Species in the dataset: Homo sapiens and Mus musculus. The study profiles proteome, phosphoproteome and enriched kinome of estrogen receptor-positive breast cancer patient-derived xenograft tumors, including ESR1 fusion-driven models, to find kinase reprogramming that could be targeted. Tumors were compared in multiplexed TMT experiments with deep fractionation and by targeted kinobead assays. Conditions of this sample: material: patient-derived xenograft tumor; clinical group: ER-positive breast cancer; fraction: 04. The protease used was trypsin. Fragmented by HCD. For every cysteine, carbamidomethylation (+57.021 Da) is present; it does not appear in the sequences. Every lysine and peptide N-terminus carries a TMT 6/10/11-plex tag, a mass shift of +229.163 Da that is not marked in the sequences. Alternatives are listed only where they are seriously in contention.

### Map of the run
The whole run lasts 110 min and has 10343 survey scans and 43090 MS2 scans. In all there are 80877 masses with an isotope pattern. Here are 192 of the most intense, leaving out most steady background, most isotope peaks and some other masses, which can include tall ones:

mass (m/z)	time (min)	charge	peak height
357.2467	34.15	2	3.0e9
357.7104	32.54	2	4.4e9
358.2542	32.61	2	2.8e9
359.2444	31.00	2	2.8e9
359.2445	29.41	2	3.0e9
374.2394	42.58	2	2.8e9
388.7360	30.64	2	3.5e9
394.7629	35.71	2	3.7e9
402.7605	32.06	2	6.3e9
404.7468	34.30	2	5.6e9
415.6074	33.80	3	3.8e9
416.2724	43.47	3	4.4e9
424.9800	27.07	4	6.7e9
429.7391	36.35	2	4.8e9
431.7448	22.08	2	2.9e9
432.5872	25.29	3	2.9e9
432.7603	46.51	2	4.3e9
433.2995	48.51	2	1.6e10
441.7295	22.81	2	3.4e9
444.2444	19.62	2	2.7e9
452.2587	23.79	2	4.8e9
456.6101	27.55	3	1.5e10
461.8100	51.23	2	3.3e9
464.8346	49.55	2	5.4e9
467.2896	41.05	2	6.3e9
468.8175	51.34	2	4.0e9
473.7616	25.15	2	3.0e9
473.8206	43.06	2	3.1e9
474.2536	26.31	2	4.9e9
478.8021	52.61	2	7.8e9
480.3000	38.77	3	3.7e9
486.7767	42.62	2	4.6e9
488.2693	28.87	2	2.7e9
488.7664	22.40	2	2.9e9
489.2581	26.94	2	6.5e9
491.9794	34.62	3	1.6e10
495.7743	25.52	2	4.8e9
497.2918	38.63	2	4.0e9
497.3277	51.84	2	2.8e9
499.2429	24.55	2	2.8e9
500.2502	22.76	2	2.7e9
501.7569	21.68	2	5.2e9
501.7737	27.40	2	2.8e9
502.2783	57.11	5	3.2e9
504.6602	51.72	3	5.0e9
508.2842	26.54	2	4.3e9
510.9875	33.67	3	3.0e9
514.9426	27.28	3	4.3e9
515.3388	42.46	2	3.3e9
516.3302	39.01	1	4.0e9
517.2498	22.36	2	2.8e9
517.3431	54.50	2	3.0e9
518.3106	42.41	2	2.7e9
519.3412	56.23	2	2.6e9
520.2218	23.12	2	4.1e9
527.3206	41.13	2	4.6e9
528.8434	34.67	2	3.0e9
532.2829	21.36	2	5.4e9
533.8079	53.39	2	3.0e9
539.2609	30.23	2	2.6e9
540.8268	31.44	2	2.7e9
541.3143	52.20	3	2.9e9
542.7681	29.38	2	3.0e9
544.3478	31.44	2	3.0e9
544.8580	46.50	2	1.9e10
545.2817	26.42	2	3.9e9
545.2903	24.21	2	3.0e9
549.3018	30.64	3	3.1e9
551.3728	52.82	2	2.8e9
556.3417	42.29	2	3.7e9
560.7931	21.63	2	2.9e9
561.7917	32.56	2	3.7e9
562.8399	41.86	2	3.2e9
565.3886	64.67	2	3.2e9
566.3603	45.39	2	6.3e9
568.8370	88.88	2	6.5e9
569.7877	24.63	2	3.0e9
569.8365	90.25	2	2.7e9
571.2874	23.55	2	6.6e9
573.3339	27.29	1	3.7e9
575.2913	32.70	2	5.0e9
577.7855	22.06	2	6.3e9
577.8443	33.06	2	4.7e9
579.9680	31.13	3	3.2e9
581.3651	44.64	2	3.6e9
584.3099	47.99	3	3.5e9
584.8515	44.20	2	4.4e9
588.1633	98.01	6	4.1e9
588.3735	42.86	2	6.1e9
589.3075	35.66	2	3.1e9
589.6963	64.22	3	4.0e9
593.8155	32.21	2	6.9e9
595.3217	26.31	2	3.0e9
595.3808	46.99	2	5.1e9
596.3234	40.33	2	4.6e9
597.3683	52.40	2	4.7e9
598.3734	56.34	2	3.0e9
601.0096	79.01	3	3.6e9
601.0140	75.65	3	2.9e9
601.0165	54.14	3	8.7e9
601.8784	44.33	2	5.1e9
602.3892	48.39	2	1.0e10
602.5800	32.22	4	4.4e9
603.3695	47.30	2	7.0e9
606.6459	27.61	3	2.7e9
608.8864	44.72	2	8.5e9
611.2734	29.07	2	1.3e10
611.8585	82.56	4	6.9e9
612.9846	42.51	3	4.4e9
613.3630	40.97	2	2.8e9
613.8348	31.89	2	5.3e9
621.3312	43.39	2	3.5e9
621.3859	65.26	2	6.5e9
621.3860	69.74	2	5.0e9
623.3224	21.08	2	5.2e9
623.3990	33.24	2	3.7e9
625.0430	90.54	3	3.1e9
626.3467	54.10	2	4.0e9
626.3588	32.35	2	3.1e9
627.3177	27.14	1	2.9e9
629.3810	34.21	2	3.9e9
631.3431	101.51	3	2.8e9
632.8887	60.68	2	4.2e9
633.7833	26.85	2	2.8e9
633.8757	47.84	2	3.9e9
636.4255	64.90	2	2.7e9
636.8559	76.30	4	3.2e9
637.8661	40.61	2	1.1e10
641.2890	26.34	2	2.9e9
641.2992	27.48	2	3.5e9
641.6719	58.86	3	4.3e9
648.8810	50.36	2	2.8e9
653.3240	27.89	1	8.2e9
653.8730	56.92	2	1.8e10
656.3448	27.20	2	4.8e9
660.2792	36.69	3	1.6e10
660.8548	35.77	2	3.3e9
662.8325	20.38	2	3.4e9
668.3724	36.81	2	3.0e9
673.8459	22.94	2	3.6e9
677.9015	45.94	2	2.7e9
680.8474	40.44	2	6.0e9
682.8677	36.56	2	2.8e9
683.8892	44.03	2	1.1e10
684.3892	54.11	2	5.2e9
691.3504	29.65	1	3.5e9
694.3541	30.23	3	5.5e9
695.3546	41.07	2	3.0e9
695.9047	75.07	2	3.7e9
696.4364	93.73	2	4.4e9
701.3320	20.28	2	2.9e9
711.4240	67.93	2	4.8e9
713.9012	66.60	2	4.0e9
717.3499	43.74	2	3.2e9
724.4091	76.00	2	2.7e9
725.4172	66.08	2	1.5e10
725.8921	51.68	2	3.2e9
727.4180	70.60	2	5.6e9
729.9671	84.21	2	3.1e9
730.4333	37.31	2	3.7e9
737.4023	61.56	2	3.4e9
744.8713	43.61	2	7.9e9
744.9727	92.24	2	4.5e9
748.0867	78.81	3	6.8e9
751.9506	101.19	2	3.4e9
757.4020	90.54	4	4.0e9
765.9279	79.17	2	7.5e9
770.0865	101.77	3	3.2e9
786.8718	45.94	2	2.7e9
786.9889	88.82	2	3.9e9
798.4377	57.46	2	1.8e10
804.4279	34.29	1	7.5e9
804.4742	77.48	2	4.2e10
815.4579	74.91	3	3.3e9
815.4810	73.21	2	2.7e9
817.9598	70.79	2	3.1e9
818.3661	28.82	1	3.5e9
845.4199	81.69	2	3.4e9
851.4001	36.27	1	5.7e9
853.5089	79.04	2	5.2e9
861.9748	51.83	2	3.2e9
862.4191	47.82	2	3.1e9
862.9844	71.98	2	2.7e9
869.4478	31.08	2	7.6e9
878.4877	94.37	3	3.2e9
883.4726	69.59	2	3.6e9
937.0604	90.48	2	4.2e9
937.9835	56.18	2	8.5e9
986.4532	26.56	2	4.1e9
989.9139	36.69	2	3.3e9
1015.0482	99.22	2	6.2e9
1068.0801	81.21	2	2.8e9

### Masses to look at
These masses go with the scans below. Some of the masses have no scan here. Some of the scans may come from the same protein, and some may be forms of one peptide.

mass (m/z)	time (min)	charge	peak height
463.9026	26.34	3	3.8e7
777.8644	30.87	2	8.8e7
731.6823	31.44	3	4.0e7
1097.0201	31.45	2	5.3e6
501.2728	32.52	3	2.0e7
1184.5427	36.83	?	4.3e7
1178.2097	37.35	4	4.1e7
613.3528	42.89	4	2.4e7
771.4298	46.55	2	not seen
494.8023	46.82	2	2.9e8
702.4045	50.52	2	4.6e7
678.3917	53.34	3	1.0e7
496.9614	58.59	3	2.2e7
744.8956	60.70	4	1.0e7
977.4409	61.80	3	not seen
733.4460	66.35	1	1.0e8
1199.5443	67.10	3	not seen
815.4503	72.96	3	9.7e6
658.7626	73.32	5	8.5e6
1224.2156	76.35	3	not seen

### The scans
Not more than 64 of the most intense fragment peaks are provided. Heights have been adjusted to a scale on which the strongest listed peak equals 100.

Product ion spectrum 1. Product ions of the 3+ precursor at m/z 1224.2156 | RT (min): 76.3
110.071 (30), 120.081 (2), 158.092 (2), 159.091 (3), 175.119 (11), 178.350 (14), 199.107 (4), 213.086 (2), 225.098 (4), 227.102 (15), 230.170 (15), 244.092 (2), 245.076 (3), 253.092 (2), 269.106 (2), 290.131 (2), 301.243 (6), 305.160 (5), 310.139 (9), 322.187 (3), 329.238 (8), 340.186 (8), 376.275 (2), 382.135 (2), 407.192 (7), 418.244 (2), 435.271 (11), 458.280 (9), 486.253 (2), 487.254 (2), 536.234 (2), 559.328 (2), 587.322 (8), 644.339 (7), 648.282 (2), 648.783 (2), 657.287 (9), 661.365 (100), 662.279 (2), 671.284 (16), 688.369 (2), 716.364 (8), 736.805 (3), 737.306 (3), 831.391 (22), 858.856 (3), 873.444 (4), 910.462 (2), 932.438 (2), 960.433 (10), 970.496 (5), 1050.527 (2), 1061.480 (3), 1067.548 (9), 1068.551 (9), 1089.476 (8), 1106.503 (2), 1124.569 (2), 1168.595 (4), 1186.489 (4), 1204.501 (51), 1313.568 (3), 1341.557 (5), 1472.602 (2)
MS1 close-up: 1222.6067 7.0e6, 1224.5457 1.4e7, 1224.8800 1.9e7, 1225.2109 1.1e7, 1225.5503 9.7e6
Fragment matches: y1 +R (175.119), y2 +F (322.187), y3 +I (435.271), y5 +PE (661.365), y7 +PD (873.444), y8 +P (970.496), y9 +P (1067.548), y10 +T (1168.595), b1 +V (329.238), b2 +E (458.280), b3 +E (587.322), b4 +E (716.364), b5 +D (831.391), b6 +E (960.433), b7 +E (1089.476), b8 +D (1204.501), b9 +H (1341.557), b9^2 (671.284), b10 +M (1472.602), b10^2 (736.805), y1-NH3 (158.092), y2-NH3 (305.160), y3-NH3 (418.244), y5-NH3 (644.339), y9-NH3 (1050.527), b8-H2O (1186.489), b9-H2O^2 (662.279), a1 (301.243), a3 (559.328), a4 (688.369), a6 (932.438), a7 (1061.480), a9 (1313.568), int. TP (199.107), int. PD (213.086), int. DH-CO (225.098), int. PE (227.102), int. QD (244.092), int. ED (245.076), int. DH (253.092), int. HM (269.106), int. PPD (310.139), int. PEI (340.186), int. EDH (382.135), int. PPPD (407.192), int. PEIF (487.254), int. PPDPE (536.234), imm. H (110.071), imm. F (120.081), imm. W (159.091), whole tag (230.170), b10^2 M+1 (737.306), y9 M+1 (1068.551)
Plausible peptides: {"VEEEDEEDHMWGQDSTLQDTPPPDPEIFR": "confident"}

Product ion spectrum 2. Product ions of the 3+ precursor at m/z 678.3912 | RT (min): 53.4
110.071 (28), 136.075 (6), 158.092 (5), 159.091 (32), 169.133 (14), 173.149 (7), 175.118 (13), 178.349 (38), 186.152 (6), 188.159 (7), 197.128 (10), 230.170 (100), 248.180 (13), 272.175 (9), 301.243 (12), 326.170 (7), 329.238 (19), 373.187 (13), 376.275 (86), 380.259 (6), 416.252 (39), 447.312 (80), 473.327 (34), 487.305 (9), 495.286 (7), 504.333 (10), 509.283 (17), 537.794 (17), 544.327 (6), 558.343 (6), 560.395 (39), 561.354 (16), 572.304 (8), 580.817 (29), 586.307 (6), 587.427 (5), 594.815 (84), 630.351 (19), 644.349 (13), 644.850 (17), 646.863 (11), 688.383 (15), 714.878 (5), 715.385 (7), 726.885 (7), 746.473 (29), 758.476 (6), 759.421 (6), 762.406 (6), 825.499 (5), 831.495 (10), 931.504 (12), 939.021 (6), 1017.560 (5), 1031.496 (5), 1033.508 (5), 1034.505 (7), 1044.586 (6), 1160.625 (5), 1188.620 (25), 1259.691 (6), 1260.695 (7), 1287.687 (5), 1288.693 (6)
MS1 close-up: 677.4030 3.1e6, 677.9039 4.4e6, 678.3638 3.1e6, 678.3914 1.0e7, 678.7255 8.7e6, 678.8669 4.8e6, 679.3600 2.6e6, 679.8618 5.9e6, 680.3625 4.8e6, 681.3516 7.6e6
Fragment matches: y1 +K (376.275), y2 +A (447.312), y3 +I (560.395), y4 +W (746.473), b1 +K (587.427), b3 +ED (831.495), b3^2 (416.252), b5 +GE (1017.560), b5^2 (509.283), b6^2 +G (537.794), b7 +N (1188.620), b7^2 (594.815), b8 +V (1287.687), b8^2 (644.349), b7-NH3^2 (586.307), a7 (1160.625), a8 (1259.691), imm. W (159.091), whole tag (230.170), b8^2 M+1 (644.850), a8 M+1 (1260.695), b8 M+1 (1288.693)
Plausible peptides: {"KEDGEGNVWIAK": "confident"}

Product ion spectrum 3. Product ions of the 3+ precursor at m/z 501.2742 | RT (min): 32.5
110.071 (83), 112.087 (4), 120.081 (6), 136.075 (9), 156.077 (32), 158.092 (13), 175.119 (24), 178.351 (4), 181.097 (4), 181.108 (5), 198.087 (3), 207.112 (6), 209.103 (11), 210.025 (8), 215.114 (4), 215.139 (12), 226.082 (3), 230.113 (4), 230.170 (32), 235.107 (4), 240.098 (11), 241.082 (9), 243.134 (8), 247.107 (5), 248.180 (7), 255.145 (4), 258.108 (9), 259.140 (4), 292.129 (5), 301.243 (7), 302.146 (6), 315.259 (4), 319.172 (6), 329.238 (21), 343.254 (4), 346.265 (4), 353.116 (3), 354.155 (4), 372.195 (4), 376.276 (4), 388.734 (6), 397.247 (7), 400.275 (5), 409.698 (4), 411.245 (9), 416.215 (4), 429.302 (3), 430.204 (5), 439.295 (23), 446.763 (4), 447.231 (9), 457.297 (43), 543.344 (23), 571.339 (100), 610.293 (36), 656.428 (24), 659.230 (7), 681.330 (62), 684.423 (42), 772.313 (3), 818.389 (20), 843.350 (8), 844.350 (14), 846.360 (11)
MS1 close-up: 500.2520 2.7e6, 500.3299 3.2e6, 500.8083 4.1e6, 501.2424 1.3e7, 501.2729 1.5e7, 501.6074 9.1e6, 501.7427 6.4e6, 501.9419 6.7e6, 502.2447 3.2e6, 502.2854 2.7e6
Fragment matches: y1 +R (175.119), y3 +SG (319.172), y4 +Q (447.231), y5 +Y (610.293), y6 +A (681.330), y7 +H (818.389), y7^2 (409.698), b1 +V (329.238), b2 +Q (457.297), b3 +N (571.339), b4 +L (684.423), b5^2 +H (411.245), b6^2 +A (446.763), y1-NH3 (158.092), y2-NH3 (215.114), y3-NH3 (302.146), y4-NH3 (430.204), a1 (301.243), a2 (429.302), a3 (543.344), a4 (656.428), int. HA-CO (181.108), int. AY-CO (207.112), int. HA (209.103), int. AY (235.107), int. YQ (292.129), imm. H (110.071), imm. R-NH3 (112.087), imm. Y (136.075), whole tag (230.170)
Plausible peptides: {"VQNLHAYQSGR": "confident"}

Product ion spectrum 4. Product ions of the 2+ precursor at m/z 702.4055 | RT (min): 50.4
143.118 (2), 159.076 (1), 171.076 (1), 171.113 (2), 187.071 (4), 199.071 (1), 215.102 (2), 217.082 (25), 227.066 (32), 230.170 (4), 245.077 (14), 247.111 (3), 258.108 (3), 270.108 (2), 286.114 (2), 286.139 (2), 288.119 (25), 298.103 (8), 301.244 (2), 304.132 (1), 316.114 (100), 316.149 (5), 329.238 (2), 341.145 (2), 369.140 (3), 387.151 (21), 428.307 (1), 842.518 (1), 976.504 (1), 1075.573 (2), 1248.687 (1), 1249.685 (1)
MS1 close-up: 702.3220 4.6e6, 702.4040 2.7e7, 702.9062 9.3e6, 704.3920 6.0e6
Fragment matches: y10 (976.504), y11 +V (1075.573), b1 +V (329.238), b2 +V (428.307), b6 (842.518), a1 (301.244), whole tag (230.170)
Plausible peptides: {"VVLTAEVSGGSR": "fairly confident"}

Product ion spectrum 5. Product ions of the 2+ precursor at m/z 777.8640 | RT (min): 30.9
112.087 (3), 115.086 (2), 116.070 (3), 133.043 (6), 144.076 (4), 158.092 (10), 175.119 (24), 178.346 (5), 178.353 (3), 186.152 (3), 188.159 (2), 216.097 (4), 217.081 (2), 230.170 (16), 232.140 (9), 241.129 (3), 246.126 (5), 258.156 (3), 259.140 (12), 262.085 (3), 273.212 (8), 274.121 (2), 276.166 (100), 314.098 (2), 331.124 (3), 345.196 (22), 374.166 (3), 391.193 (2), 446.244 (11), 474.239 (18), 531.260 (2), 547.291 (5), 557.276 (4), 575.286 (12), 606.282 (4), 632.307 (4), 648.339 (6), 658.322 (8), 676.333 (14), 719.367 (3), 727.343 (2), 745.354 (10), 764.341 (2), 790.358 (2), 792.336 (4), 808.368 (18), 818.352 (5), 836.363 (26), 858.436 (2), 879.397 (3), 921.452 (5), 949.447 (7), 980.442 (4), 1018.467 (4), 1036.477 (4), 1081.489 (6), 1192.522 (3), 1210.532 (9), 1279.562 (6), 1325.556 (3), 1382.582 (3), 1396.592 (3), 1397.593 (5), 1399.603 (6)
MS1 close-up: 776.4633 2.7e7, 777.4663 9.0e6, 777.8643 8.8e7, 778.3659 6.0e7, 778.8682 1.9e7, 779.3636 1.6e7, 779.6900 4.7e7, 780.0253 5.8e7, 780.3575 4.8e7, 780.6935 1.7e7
Fragment matches: y1 +R (175.119), y2 +T (276.166), y3 +D (391.193), y5 +SQ (606.282), y6 +I (719.367), y7 +C (879.397), y8 +T (980.442), y9 +T (1081.489), y10 +E (1210.532), b1 +D (345.196), b2 +E (474.239), b3 +T (575.286), b4 +T (676.333), b5 +C (836.363), b6 +I (949.447), b7 +S (1036.477), b9 +QD (1279.562), y1-NH3 (158.092), y2-H2O (258.156), y2-NH3 (259.140), y3-NH3 (374.166), y10-H2O (1192.522), b3-H2O (557.276), b4-H2O (658.322), b5-H2O (818.352), b7-H2O (1018.467), a2 (446.244), a3 (547.291), a4 (648.339), a5 (808.368), a6 (921.452), int. SQ (216.097), int. DT (217.081), int. CI-CO (246.126), int. TC (262.085), int. CI (274.121), int. SQD (331.124), imm. R-NH3 (112.087), imm. C(cam) (133.043), whole tag (230.170)
Plausible peptides: {"DETTCISQDTR": "confident"}

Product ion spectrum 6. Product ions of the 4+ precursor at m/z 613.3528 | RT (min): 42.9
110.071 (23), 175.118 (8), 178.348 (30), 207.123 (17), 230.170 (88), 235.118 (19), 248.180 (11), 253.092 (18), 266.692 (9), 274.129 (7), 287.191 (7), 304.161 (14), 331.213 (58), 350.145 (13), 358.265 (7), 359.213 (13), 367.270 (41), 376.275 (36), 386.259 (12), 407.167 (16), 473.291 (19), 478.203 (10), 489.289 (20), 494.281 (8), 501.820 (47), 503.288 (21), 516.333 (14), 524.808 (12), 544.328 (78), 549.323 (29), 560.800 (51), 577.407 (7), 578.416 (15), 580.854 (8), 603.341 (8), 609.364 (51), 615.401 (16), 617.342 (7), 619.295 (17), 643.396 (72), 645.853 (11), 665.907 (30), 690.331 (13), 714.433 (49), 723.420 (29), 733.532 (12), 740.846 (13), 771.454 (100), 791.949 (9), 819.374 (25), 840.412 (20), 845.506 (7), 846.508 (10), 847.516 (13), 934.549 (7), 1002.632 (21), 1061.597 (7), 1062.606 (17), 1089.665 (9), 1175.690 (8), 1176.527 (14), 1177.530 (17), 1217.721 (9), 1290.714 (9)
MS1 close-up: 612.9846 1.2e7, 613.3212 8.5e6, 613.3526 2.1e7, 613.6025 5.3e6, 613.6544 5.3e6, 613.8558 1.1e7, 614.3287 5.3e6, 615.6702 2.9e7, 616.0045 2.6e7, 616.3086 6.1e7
Fragment matches: y1 +K (376.275), y2 +K (733.532), y2^2 (367.270), y5 +PGD (1002.632), y5^2 (501.820), y6 +S (1089.665), y7^2 +A (580.854), y8 +G (1217.721), y8^2 (609.364), y9^2 +I (665.907), y10^2 +D (723.420), y11^2 +H (791.949), y14^3 +AGP (603.341), b1 +G (287.191), b2 +V (386.259), b3 +S (473.291), b4 +A (544.328), b5 +V (643.396), b6 +A (714.433), b7 +G (771.454), b9^2 +PH (503.288), b10^2 +D (560.800), b11^2 +I (617.342), b12^2 +G (645.853), b9-H2O^2 (494.281), a2 (358.265), a4 (516.333), a5 (615.401), int. PH-CO (207.123), int. PH (235.118), int. HD (253.092), int. PHD (350.145), int. GPHD (407.167), imm. H (110.071), whole tag (230.170)
Plausible peptides: {"GVSAVAGPHDIGASPGDKK": "confident"}
Probable co-eluting peptide: EMEAELEDERK (3+, m/z 612.98): b3 (619.295), b4 (690.331), b5 (819.374), b8 (1176.527)

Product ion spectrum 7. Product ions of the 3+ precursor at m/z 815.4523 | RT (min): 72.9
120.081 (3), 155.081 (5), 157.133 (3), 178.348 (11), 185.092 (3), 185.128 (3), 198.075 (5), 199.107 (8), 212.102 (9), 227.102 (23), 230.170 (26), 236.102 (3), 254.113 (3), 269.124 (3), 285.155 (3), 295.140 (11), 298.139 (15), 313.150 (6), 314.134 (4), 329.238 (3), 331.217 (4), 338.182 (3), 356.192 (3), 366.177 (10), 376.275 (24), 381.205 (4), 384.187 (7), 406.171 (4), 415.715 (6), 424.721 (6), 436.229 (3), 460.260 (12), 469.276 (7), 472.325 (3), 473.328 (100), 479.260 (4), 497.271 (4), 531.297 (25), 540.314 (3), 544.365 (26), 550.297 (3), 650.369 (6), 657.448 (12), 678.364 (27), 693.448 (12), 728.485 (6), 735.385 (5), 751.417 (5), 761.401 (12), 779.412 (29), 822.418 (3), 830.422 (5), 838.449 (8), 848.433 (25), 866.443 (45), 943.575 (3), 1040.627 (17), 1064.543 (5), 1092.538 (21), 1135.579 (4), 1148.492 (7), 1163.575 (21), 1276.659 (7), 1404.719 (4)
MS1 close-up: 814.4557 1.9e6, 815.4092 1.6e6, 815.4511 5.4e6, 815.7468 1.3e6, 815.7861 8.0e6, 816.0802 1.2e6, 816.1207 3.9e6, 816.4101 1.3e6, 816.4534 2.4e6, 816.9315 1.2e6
Fragment matches: y1 +K (376.275), y2 +P (473.328), y3 +A (544.365), y4 +L (657.448), y5 +A (728.485), y8 +GGT (943.575), y9 +P (1040.627), b1 +T (331.217), b2 +E (460.260), b3 +A (531.297), b4 +F (678.364), b5 +T (779.412), b6 +S (866.443), b8 +PE (1092.538), b9 +A (1163.575), b10 +L (1276.659), b11 +Q (1404.719), b5-H2O (761.401), b6-H2O (848.433), a4 (650.369), a5 (751.417), a6 (838.449), a8 (1064.543), a9 (1135.579), int. PG (155.081), int. AL-CO (157.133), int. SP (185.092), int. AL (185.128), int. PE-CO (199.107), int. PGG (212.102), int. PE (227.102), int. PEA (298.139), int. PGGT (313.150), int. SPE (314.134), int. PGGTA (384.187), int. PGGTAL (497.271), imm. F (120.081), whole tag (230.170)
Plausible peptides: {"TEAFTSPEALQPGGTALAPK": "confident"}

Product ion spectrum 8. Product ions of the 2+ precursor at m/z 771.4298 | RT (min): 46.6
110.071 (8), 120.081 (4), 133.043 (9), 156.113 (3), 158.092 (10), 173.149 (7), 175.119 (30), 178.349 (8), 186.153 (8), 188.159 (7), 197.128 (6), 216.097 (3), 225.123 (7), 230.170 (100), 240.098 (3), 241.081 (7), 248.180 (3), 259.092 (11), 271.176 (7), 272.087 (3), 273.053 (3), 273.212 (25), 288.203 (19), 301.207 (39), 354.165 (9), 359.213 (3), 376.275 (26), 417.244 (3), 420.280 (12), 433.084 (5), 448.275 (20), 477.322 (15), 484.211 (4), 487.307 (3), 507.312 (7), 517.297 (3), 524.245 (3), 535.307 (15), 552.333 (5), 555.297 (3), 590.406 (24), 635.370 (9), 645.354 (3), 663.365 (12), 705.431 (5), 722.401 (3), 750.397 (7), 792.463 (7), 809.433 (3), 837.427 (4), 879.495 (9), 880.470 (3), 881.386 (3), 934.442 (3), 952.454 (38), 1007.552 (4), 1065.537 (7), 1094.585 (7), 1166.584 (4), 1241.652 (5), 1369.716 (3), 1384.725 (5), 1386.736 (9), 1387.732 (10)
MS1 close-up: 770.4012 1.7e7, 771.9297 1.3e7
Fragment matches: y1 +K (376.275), y2 +T (477.322), y3 +L (590.406), y4 +D (705.431), y5 +S (792.463), y6 +S (879.495), y7 +Q (1007.552), y8 +S (1094.585), y9 +F (1241.652), b1 +A (301.207), b2 +F (448.275), b3 +S (535.307), b4 +Q (663.365), b5 +S (750.397), b6 +S (837.427), b7 +D (952.454), b8 +L (1065.537), b9 +T (1166.584), b3-H2O (517.297), b4-H2O (645.354), b7-H2O (934.442), a1 (273.212), a2 (420.280), a3 (507.312), a4 (635.370), a5 (722.401), a6 (809.433), int. SQ (216.097), imm. F (120.081), whole tag (230.170)
Plausible peptides: {"AFSQSSDLTK": "confident"}

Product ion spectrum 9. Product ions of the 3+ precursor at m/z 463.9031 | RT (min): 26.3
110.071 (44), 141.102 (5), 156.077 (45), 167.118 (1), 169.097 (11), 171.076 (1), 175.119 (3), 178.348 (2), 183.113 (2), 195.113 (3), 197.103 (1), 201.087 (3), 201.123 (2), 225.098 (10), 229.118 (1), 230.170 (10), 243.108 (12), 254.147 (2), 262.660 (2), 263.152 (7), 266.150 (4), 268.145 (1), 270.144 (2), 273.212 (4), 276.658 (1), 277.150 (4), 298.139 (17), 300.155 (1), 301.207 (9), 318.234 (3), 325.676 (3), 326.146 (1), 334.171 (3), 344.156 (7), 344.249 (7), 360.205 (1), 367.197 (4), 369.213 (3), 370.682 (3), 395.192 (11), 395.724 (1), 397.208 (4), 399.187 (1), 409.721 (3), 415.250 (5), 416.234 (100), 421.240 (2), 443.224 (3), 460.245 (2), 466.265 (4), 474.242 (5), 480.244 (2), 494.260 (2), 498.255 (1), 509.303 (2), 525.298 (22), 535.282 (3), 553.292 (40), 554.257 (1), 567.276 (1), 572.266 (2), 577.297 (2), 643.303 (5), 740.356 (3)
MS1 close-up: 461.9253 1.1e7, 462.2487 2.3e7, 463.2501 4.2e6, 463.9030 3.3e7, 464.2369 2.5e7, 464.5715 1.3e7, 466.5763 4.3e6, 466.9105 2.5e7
Fragment matches: y1 +H (156.077), y2 +S (243.108), y3 +T (344.156), y4 +V (443.224), y5 +E (572.266), y6 +A (643.303), y7 +P (740.356), y7^2 (370.682), b1 +A (301.207), b2 +D (416.234), b3 +H (553.292), b3^2 (277.150), b4^2 +P (325.676), b6^2 +PA (409.721), b7^2 +E (474.242), y2-H2O (225.098), y3-H2O (326.146), y5-H2O (554.257), b3-H2O (535.282), b3-H2O^2 (268.145), a1 (273.212), a3 (525.298), int. PA-CO (141.102), int. PP-CO (167.118), int. PA (169.097), int. VT-H2O (183.113), int. PP (195.113), int. AE (201.087), int. VT (201.123), int. EV (229.118), int. PPA (266.150), int. PAE (298.139), int. AEV (300.155), int. PPAE (395.192), int. PAEV (397.208), int. PPAEV (494.260), int. PAEVT (498.255), imm. H (110.071), whole tag (230.170)
Plausible peptides: {"ADHPPAEVTSH": "confident"}

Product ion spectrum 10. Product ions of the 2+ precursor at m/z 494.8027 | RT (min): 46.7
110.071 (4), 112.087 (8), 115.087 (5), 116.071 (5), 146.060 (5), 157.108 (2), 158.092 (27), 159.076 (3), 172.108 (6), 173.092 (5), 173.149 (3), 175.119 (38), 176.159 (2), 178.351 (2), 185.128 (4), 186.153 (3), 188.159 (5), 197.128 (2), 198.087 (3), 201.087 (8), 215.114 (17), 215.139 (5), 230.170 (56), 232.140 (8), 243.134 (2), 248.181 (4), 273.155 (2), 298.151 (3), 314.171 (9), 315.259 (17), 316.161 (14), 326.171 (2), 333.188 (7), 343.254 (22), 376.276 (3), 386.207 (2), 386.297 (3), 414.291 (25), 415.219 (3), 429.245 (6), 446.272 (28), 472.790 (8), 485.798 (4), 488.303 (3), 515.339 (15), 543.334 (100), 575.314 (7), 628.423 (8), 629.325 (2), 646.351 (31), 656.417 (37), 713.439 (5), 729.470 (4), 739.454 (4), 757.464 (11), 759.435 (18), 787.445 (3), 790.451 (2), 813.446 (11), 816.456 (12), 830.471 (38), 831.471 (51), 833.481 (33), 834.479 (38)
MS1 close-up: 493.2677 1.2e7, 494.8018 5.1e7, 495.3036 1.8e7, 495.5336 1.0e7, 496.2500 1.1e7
Fragment matches: y1 +R (175.119), y2 +G (232.140), y3 +T (333.188), y4 +L (446.272), y5 +E (575.314), y6 +A (646.351), b1 +L (343.254), b2 +A (414.291), b3 +E (543.334), b4 +L (656.417), b5 +T (757.464), y1-H2O (157.108), y1-NH3 (158.092), y2-NH3 (215.114), y3-NH3 (316.161), y4-NH3 (429.245), y6-NH3 (629.325), b5-H2O (739.454), a1 (315.259), a2 (386.297), a3 (515.339), a4 (628.423), a5 (729.470), prec-H2O^2 (485.798), int. TG (159.076), int. AE-CO (173.092), int. LT-H2O (197.128), int. AE (201.087), int. LT (215.139), int. EL (243.134), int. AEL (314.171), int. AELT (415.219), imm. R-NH3 (112.087), whole tag (230.170)
Plausible peptides: {"LAELTGR": "confident"}

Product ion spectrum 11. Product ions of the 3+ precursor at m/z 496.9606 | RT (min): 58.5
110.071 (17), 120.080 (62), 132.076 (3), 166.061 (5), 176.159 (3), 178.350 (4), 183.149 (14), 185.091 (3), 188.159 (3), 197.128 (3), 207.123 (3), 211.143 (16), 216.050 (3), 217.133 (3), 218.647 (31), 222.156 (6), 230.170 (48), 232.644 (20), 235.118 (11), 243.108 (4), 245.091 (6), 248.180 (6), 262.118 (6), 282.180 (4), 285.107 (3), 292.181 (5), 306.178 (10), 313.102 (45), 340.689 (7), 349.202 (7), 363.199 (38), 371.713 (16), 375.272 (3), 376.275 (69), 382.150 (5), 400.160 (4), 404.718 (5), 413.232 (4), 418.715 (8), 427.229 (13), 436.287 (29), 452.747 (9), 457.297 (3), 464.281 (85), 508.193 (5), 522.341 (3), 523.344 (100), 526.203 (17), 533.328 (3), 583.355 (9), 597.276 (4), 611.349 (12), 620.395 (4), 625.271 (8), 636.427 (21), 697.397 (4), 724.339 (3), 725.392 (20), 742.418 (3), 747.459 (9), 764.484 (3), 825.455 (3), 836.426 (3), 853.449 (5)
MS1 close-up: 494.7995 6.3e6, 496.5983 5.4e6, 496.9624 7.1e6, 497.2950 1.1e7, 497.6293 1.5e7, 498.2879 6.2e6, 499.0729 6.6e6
Fragment matches: y1 +K (376.275), y2 +F (523.344), y3 +L (636.427), y4 +Q (764.484), b2 +PH (464.281), b2^2 (232.644), b3 +F (611.349), b3^2 (306.178), b4 +N (725.392), b4^2 (363.199), b5 +Q (853.449), b5^2 (427.229), y4-NH3 (747.459), b5-NH3 (836.426), b5-NH3^2 (418.715), a2 (436.287), a3 (583.355), a4 (697.397), a5 (825.455), int. NQ (243.108), int. FN (262.118), imm. H (110.071), imm. F (120.080), whole tag (230.170)
Plausible peptides: {"PHFNQLFK": "confident"}

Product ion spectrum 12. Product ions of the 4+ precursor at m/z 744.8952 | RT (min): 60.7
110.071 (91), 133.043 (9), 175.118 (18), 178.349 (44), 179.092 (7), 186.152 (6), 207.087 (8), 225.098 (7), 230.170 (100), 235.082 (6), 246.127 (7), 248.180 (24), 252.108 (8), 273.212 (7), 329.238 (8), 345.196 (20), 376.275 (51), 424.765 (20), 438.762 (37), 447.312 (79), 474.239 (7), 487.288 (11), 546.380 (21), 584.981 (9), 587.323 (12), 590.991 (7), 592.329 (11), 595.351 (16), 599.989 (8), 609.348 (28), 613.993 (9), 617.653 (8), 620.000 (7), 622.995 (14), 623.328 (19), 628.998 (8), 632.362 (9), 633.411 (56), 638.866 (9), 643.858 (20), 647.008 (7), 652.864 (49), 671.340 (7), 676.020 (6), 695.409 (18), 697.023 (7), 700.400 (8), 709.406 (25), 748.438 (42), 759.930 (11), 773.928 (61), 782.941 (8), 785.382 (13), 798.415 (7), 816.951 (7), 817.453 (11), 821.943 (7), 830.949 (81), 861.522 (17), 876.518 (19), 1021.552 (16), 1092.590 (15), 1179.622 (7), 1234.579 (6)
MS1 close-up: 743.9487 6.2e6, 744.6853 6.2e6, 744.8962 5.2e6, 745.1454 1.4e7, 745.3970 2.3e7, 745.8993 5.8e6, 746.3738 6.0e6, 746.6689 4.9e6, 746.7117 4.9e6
Fragment matches: y1 +K (376.275), y2 +A (447.312), y3 +V (546.380), y4 +S (633.411), y5 +D (748.438), y6 +L (861.522), y7 +C (1021.552), y8 +A (1092.590), y9 +S (1179.622), b1 +D (345.196), b4 +SSK (876.518), b4^2 (438.762), b5^2 +P (487.288), b7^2 +PF (609.348), b8^2 +S (652.864), b9^2 +L (709.406), b10^2 +E (773.928), b11^2 +N (830.949), b12^3 +H (599.989), b13^3 +S (628.998), b8-H2O^2 (643.858), b9-H2O^2 (700.400), b11-H2O^2 (821.943), int. HS-H2O (207.087), int. HS (225.098), int. NH (252.108), int. PPFSLE (671.340), imm. H (110.071), imm. C(cam) (133.043), whole tag (230.170)
Plausible peptides: {"DSSKPPFSLENHSACLDSVAK": "confident"}

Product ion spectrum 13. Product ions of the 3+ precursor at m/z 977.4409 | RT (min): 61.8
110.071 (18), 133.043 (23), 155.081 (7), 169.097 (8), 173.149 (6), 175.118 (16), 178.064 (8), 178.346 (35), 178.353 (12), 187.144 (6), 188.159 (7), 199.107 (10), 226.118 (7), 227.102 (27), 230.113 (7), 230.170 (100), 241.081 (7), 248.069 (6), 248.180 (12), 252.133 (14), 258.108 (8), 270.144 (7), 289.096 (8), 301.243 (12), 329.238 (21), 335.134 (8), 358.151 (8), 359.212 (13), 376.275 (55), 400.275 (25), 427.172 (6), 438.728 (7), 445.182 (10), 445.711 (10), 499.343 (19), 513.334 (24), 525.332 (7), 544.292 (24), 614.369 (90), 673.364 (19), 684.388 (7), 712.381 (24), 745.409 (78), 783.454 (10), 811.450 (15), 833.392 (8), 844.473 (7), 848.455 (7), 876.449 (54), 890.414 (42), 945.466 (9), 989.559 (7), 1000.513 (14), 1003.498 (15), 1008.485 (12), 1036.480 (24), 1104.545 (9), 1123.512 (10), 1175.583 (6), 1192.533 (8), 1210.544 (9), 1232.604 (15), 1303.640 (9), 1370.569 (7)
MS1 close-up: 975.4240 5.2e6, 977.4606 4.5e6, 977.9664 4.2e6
Fragment matches: y1 +K (376.275), y2 +H (513.334), y3 +C (673.364), y4 +C (833.392), y5 +G (890.414), y5^2 (445.711), y6 +I (1003.498), y7 +T (1104.545), y8 +A (1175.583), y9 +G (1232.604), y10 +A (1303.640), b1 +V (329.238), b2 +A (400.275), b3 +V (499.343), b4 +D (614.369), b5 +M (745.409), b6 +M (876.449), b7 +C (1036.480), b8 +S (1123.512), b9 +S (1210.544), b10 +C (1370.569), b9-H2O (1192.533), a1 (301.243), a6 (848.455), a7 (1008.485), int. GAT (230.113), int. CS (248.069), int. QE (258.108), int. CQ (289.096), imm. H (110.071), imm. C(cam) (133.043), whole tag (230.170)
Plausible peptides: {"VAVDMMCSSCQEAGATIGCCHK": "confident"}

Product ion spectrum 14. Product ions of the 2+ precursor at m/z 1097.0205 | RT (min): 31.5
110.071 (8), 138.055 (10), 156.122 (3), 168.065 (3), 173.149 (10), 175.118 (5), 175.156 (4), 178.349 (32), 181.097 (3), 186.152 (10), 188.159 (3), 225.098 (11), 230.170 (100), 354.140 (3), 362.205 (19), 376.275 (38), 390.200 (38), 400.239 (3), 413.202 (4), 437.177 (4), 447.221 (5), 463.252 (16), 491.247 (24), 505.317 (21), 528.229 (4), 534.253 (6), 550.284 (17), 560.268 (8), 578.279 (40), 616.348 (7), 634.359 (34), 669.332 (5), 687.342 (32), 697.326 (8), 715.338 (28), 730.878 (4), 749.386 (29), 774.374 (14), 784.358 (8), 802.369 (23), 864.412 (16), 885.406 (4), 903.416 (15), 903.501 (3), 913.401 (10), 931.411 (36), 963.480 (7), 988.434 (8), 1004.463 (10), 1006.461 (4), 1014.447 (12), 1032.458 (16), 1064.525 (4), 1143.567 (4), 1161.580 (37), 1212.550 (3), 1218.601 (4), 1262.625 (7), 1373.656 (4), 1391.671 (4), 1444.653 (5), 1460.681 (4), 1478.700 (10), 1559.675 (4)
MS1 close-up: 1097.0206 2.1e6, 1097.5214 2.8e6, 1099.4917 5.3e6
Fragment matches: y1 +K (376.275), y2 +E (505.317), y3 +E (634.359), y4 +D (749.386), y5 +D (864.412), y6 +V (963.480), y7 +T (1064.525), y8 +P (1161.580), y9 +T (1262.625), y10 +E (1391.671), y11 +S (1478.700), b1 +C (390.200), b2 +T (491.247), b3 +S (578.279), b4 +H (715.338), b5 +S (802.369), b6 +E (931.411), b7 +T (1032.458), b11 (1444.653), b12 +D (1559.675), y3-H2O (616.348), y8-H2O (1143.567), y10-H2O (1373.656), y11-H2O (1460.681), b3-H2O (560.268), b4-H2O (697.326), b5-H2O (784.358), b6-H2O (913.401), b7-H2O (1014.447), b9-H2O (1212.550), a1 (362.205), a2 (463.252), a3 (550.284), a4 (687.342), a5 (774.374), a6 (903.416), a7 (1004.463), int. SH (225.098), int. HSE (354.140), int. PTVD (413.202), int. PTVDD (528.229), imm. H (110.071), whole tag (230.170)
Plausible peptides: {"CTSHSETPTVDDEEK": "confident"}

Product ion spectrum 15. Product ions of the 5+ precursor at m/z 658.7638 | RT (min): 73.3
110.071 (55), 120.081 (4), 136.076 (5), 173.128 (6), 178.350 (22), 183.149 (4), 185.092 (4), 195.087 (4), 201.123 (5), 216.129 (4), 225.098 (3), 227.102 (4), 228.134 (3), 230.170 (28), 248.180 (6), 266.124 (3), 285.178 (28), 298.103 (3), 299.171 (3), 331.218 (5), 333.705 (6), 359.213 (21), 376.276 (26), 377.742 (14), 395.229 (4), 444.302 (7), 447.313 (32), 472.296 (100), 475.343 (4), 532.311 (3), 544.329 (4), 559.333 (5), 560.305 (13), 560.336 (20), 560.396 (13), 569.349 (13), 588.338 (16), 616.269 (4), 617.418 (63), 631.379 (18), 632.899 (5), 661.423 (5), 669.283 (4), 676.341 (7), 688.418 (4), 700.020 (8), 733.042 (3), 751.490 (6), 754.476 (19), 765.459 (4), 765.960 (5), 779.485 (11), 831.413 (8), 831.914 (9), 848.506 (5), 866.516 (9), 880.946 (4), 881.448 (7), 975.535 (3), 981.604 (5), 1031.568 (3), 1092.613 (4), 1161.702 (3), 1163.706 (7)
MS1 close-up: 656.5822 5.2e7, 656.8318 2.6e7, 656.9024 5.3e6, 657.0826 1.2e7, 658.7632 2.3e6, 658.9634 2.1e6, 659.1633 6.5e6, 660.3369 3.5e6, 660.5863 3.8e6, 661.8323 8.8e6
Fragment matches: y1 +K (376.276), y2 +A (447.313), y3 +I (560.396), y4 +G (617.418), y5 +H (754.476), y5^2 (377.742), y7 +NL (981.604), y10^2 +AVL (632.899), y12^2 +HQ (765.459), b1 +E (359.213), b2 +L (472.296), b3 +P (569.349), b5 +PI (779.485), b6 +S (866.516), b8 +PE (1092.613), b13^2 (831.413), b14^2 +V (880.946), y11-NH3^2 (688.418), b6-H2O (848.506), a1 (331.218), a2 (444.302), a5 (751.490), int. IS-CO (173.128), int. SP (185.092), int. HG (195.087), int. IS (201.123), int. HS (225.098), int. PE (227.102), int. LN (228.134), int. HQ (266.124), int. QAV (299.171), int. PPIS (395.229), imm. H (110.071), whole tag (230.170), y12^2 M+1 (765.960), b13^2 M+1 (831.914), b14^2 M+1 (881.448)
Plausible peptides: {"ELPPISPEHSSEEVHQAVLNLHGIAK": "confident"}

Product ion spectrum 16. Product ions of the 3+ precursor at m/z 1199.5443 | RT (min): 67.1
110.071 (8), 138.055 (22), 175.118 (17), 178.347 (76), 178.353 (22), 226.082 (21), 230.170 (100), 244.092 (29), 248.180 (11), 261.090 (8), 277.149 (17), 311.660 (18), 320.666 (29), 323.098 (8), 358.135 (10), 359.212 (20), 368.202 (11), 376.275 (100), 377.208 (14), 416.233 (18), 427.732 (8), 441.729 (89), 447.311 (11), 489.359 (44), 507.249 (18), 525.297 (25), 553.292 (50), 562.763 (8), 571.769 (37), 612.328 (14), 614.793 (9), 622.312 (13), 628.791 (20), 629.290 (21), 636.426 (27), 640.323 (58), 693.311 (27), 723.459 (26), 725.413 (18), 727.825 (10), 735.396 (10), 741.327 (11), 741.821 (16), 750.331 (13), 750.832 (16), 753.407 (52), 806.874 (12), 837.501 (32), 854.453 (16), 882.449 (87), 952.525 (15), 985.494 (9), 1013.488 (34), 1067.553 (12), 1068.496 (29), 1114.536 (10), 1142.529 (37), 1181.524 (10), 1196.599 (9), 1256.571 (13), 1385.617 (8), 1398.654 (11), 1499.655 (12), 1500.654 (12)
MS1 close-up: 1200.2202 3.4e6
Fragment matches: y1 +K (376.275), y2 +L (489.359), y3 +F (636.426), y4 +S (723.459), y5 +N (837.501), y6 +D (952.525), y7 +D (1067.553), y8 +E (1196.599), y10 +SD (1398.654), b1 +E (359.212), b2 +G (416.233), b3 +H (553.292), b3^2 (277.149), b4 +S (640.323), b4^2 (320.666), b5 +L (753.407), b5^2 (377.208), b6 +E (882.449), b6^2 (441.729), b7 +M (1013.488), b7^2 (507.249), b8 +E (1142.529), b8^2 (571.769), b9 +N (1256.571), b9^2 (628.791), b10 +E (1385.617), b10^2 (693.311), b11 +N (1499.655), b11^2 (750.331), b12^2 +L (806.874), b4-H2O (622.312), b4-H2O^2 (311.660), b5-H2O (735.396), b5-H2O^2 (368.202), b8-H2O^2 (562.763), b11-H2O^2 (741.327), b11-NH3^2 (741.821), a3 (525.297), a4 (612.328), a5 (725.413), a6 (854.453), a7 (985.494), a8 (1114.536), int. EN-H2O (226.082), int. EN (244.092), int. EM (261.090), int. NEN (358.135), imm. H (110.071), whole tag (230.170), b9^2 M+1 (629.290), b11^2 M+1 (750.832), b11 M+1 (1500.654)
Plausible peptides: {"EGHSLEMENENLVEN(deam)GADSDEDDNSFLK": "fairly confident", "EGHSLEMENENLVENGADSDEDDNSFLK picked at isotope +1": "doubtful"}
Deamidation and a 13C precursor both add about 1 Da.

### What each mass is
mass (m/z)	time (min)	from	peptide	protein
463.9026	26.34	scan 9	ADHPPAEVTSH	LIMA1
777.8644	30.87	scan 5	DETTCISQDTR	DIS3L2
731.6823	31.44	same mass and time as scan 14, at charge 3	CTSHSETPTVDDEEK	SVIL
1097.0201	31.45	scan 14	CTSHSETPTVDDEEK	SVIL
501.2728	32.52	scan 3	VQNLHAYQSGR	RAI1
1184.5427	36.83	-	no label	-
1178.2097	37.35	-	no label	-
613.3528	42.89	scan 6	GVSAVAGPHDIGASPGDKK	DIS3L2
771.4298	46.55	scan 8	AFSQSSDLTK	ZKSCAN1
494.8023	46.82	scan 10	LAELTGR	PDHA1 (or a close relative)
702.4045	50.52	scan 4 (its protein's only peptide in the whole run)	VVLTAEVSGGSR	SORT1 (rests on one peptide)
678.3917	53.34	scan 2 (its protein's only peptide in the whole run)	KEDGEGNVWIAK	TTL (rests on one peptide)
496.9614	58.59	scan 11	PHFNQLFK	LIMA1
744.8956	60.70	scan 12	DSSKPPFSLENHSACLDSVAK	RAI1
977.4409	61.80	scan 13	VAVDMMCSSCQEAGATIGCCHK	RAI1
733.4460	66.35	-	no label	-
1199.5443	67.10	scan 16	EGHSLEMENENLVEN(deam)GADSDEDDNSFLK	LIMA1
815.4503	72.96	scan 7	TEAFTSPEALQPGGTALAPK	RAI1
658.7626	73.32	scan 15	ELPPISPEHSSEEVHQAVLNLHGIAK	DIS3L2
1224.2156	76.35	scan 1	VEEEDEEDHMWGQDSTLQDTPPPDPEIFR	ZKSCAN1

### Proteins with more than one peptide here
- Scans 1 and 8: 2 peptides of Zinc finger protein with KRAB and SCAN domains 1 (ZKSCAN1, P17029, Homo sapiens). These scans cover residues 28-56 and 469-478 of its 563 residues.
- Scans 3, 7, 12 and 13: 4 peptides of Retinoic acid-induced protein 1 (RAI1, Q7Z5J4, Homo sapiens). These scans cover residues 263-273, 635-655, 1426-1445 and 1851-1872 of its 1906 residues.
- Scans 5, 6 and 15: 3 peptides of DIS3-like exonuclease 2 (DIS3L2, Q8IYB7, Homo sapiens). These scans cover residues 18-36, 212-222 and 512-537 of its 885 residues.
- Scans 9, 11 and 16: 3 peptides of LIM domain and actin-binding protein 1 (LIMA1, Q9UHB6, Homo sapiens). These scans cover residues 101-111, 440-447 and 668-695 of its 759 residues.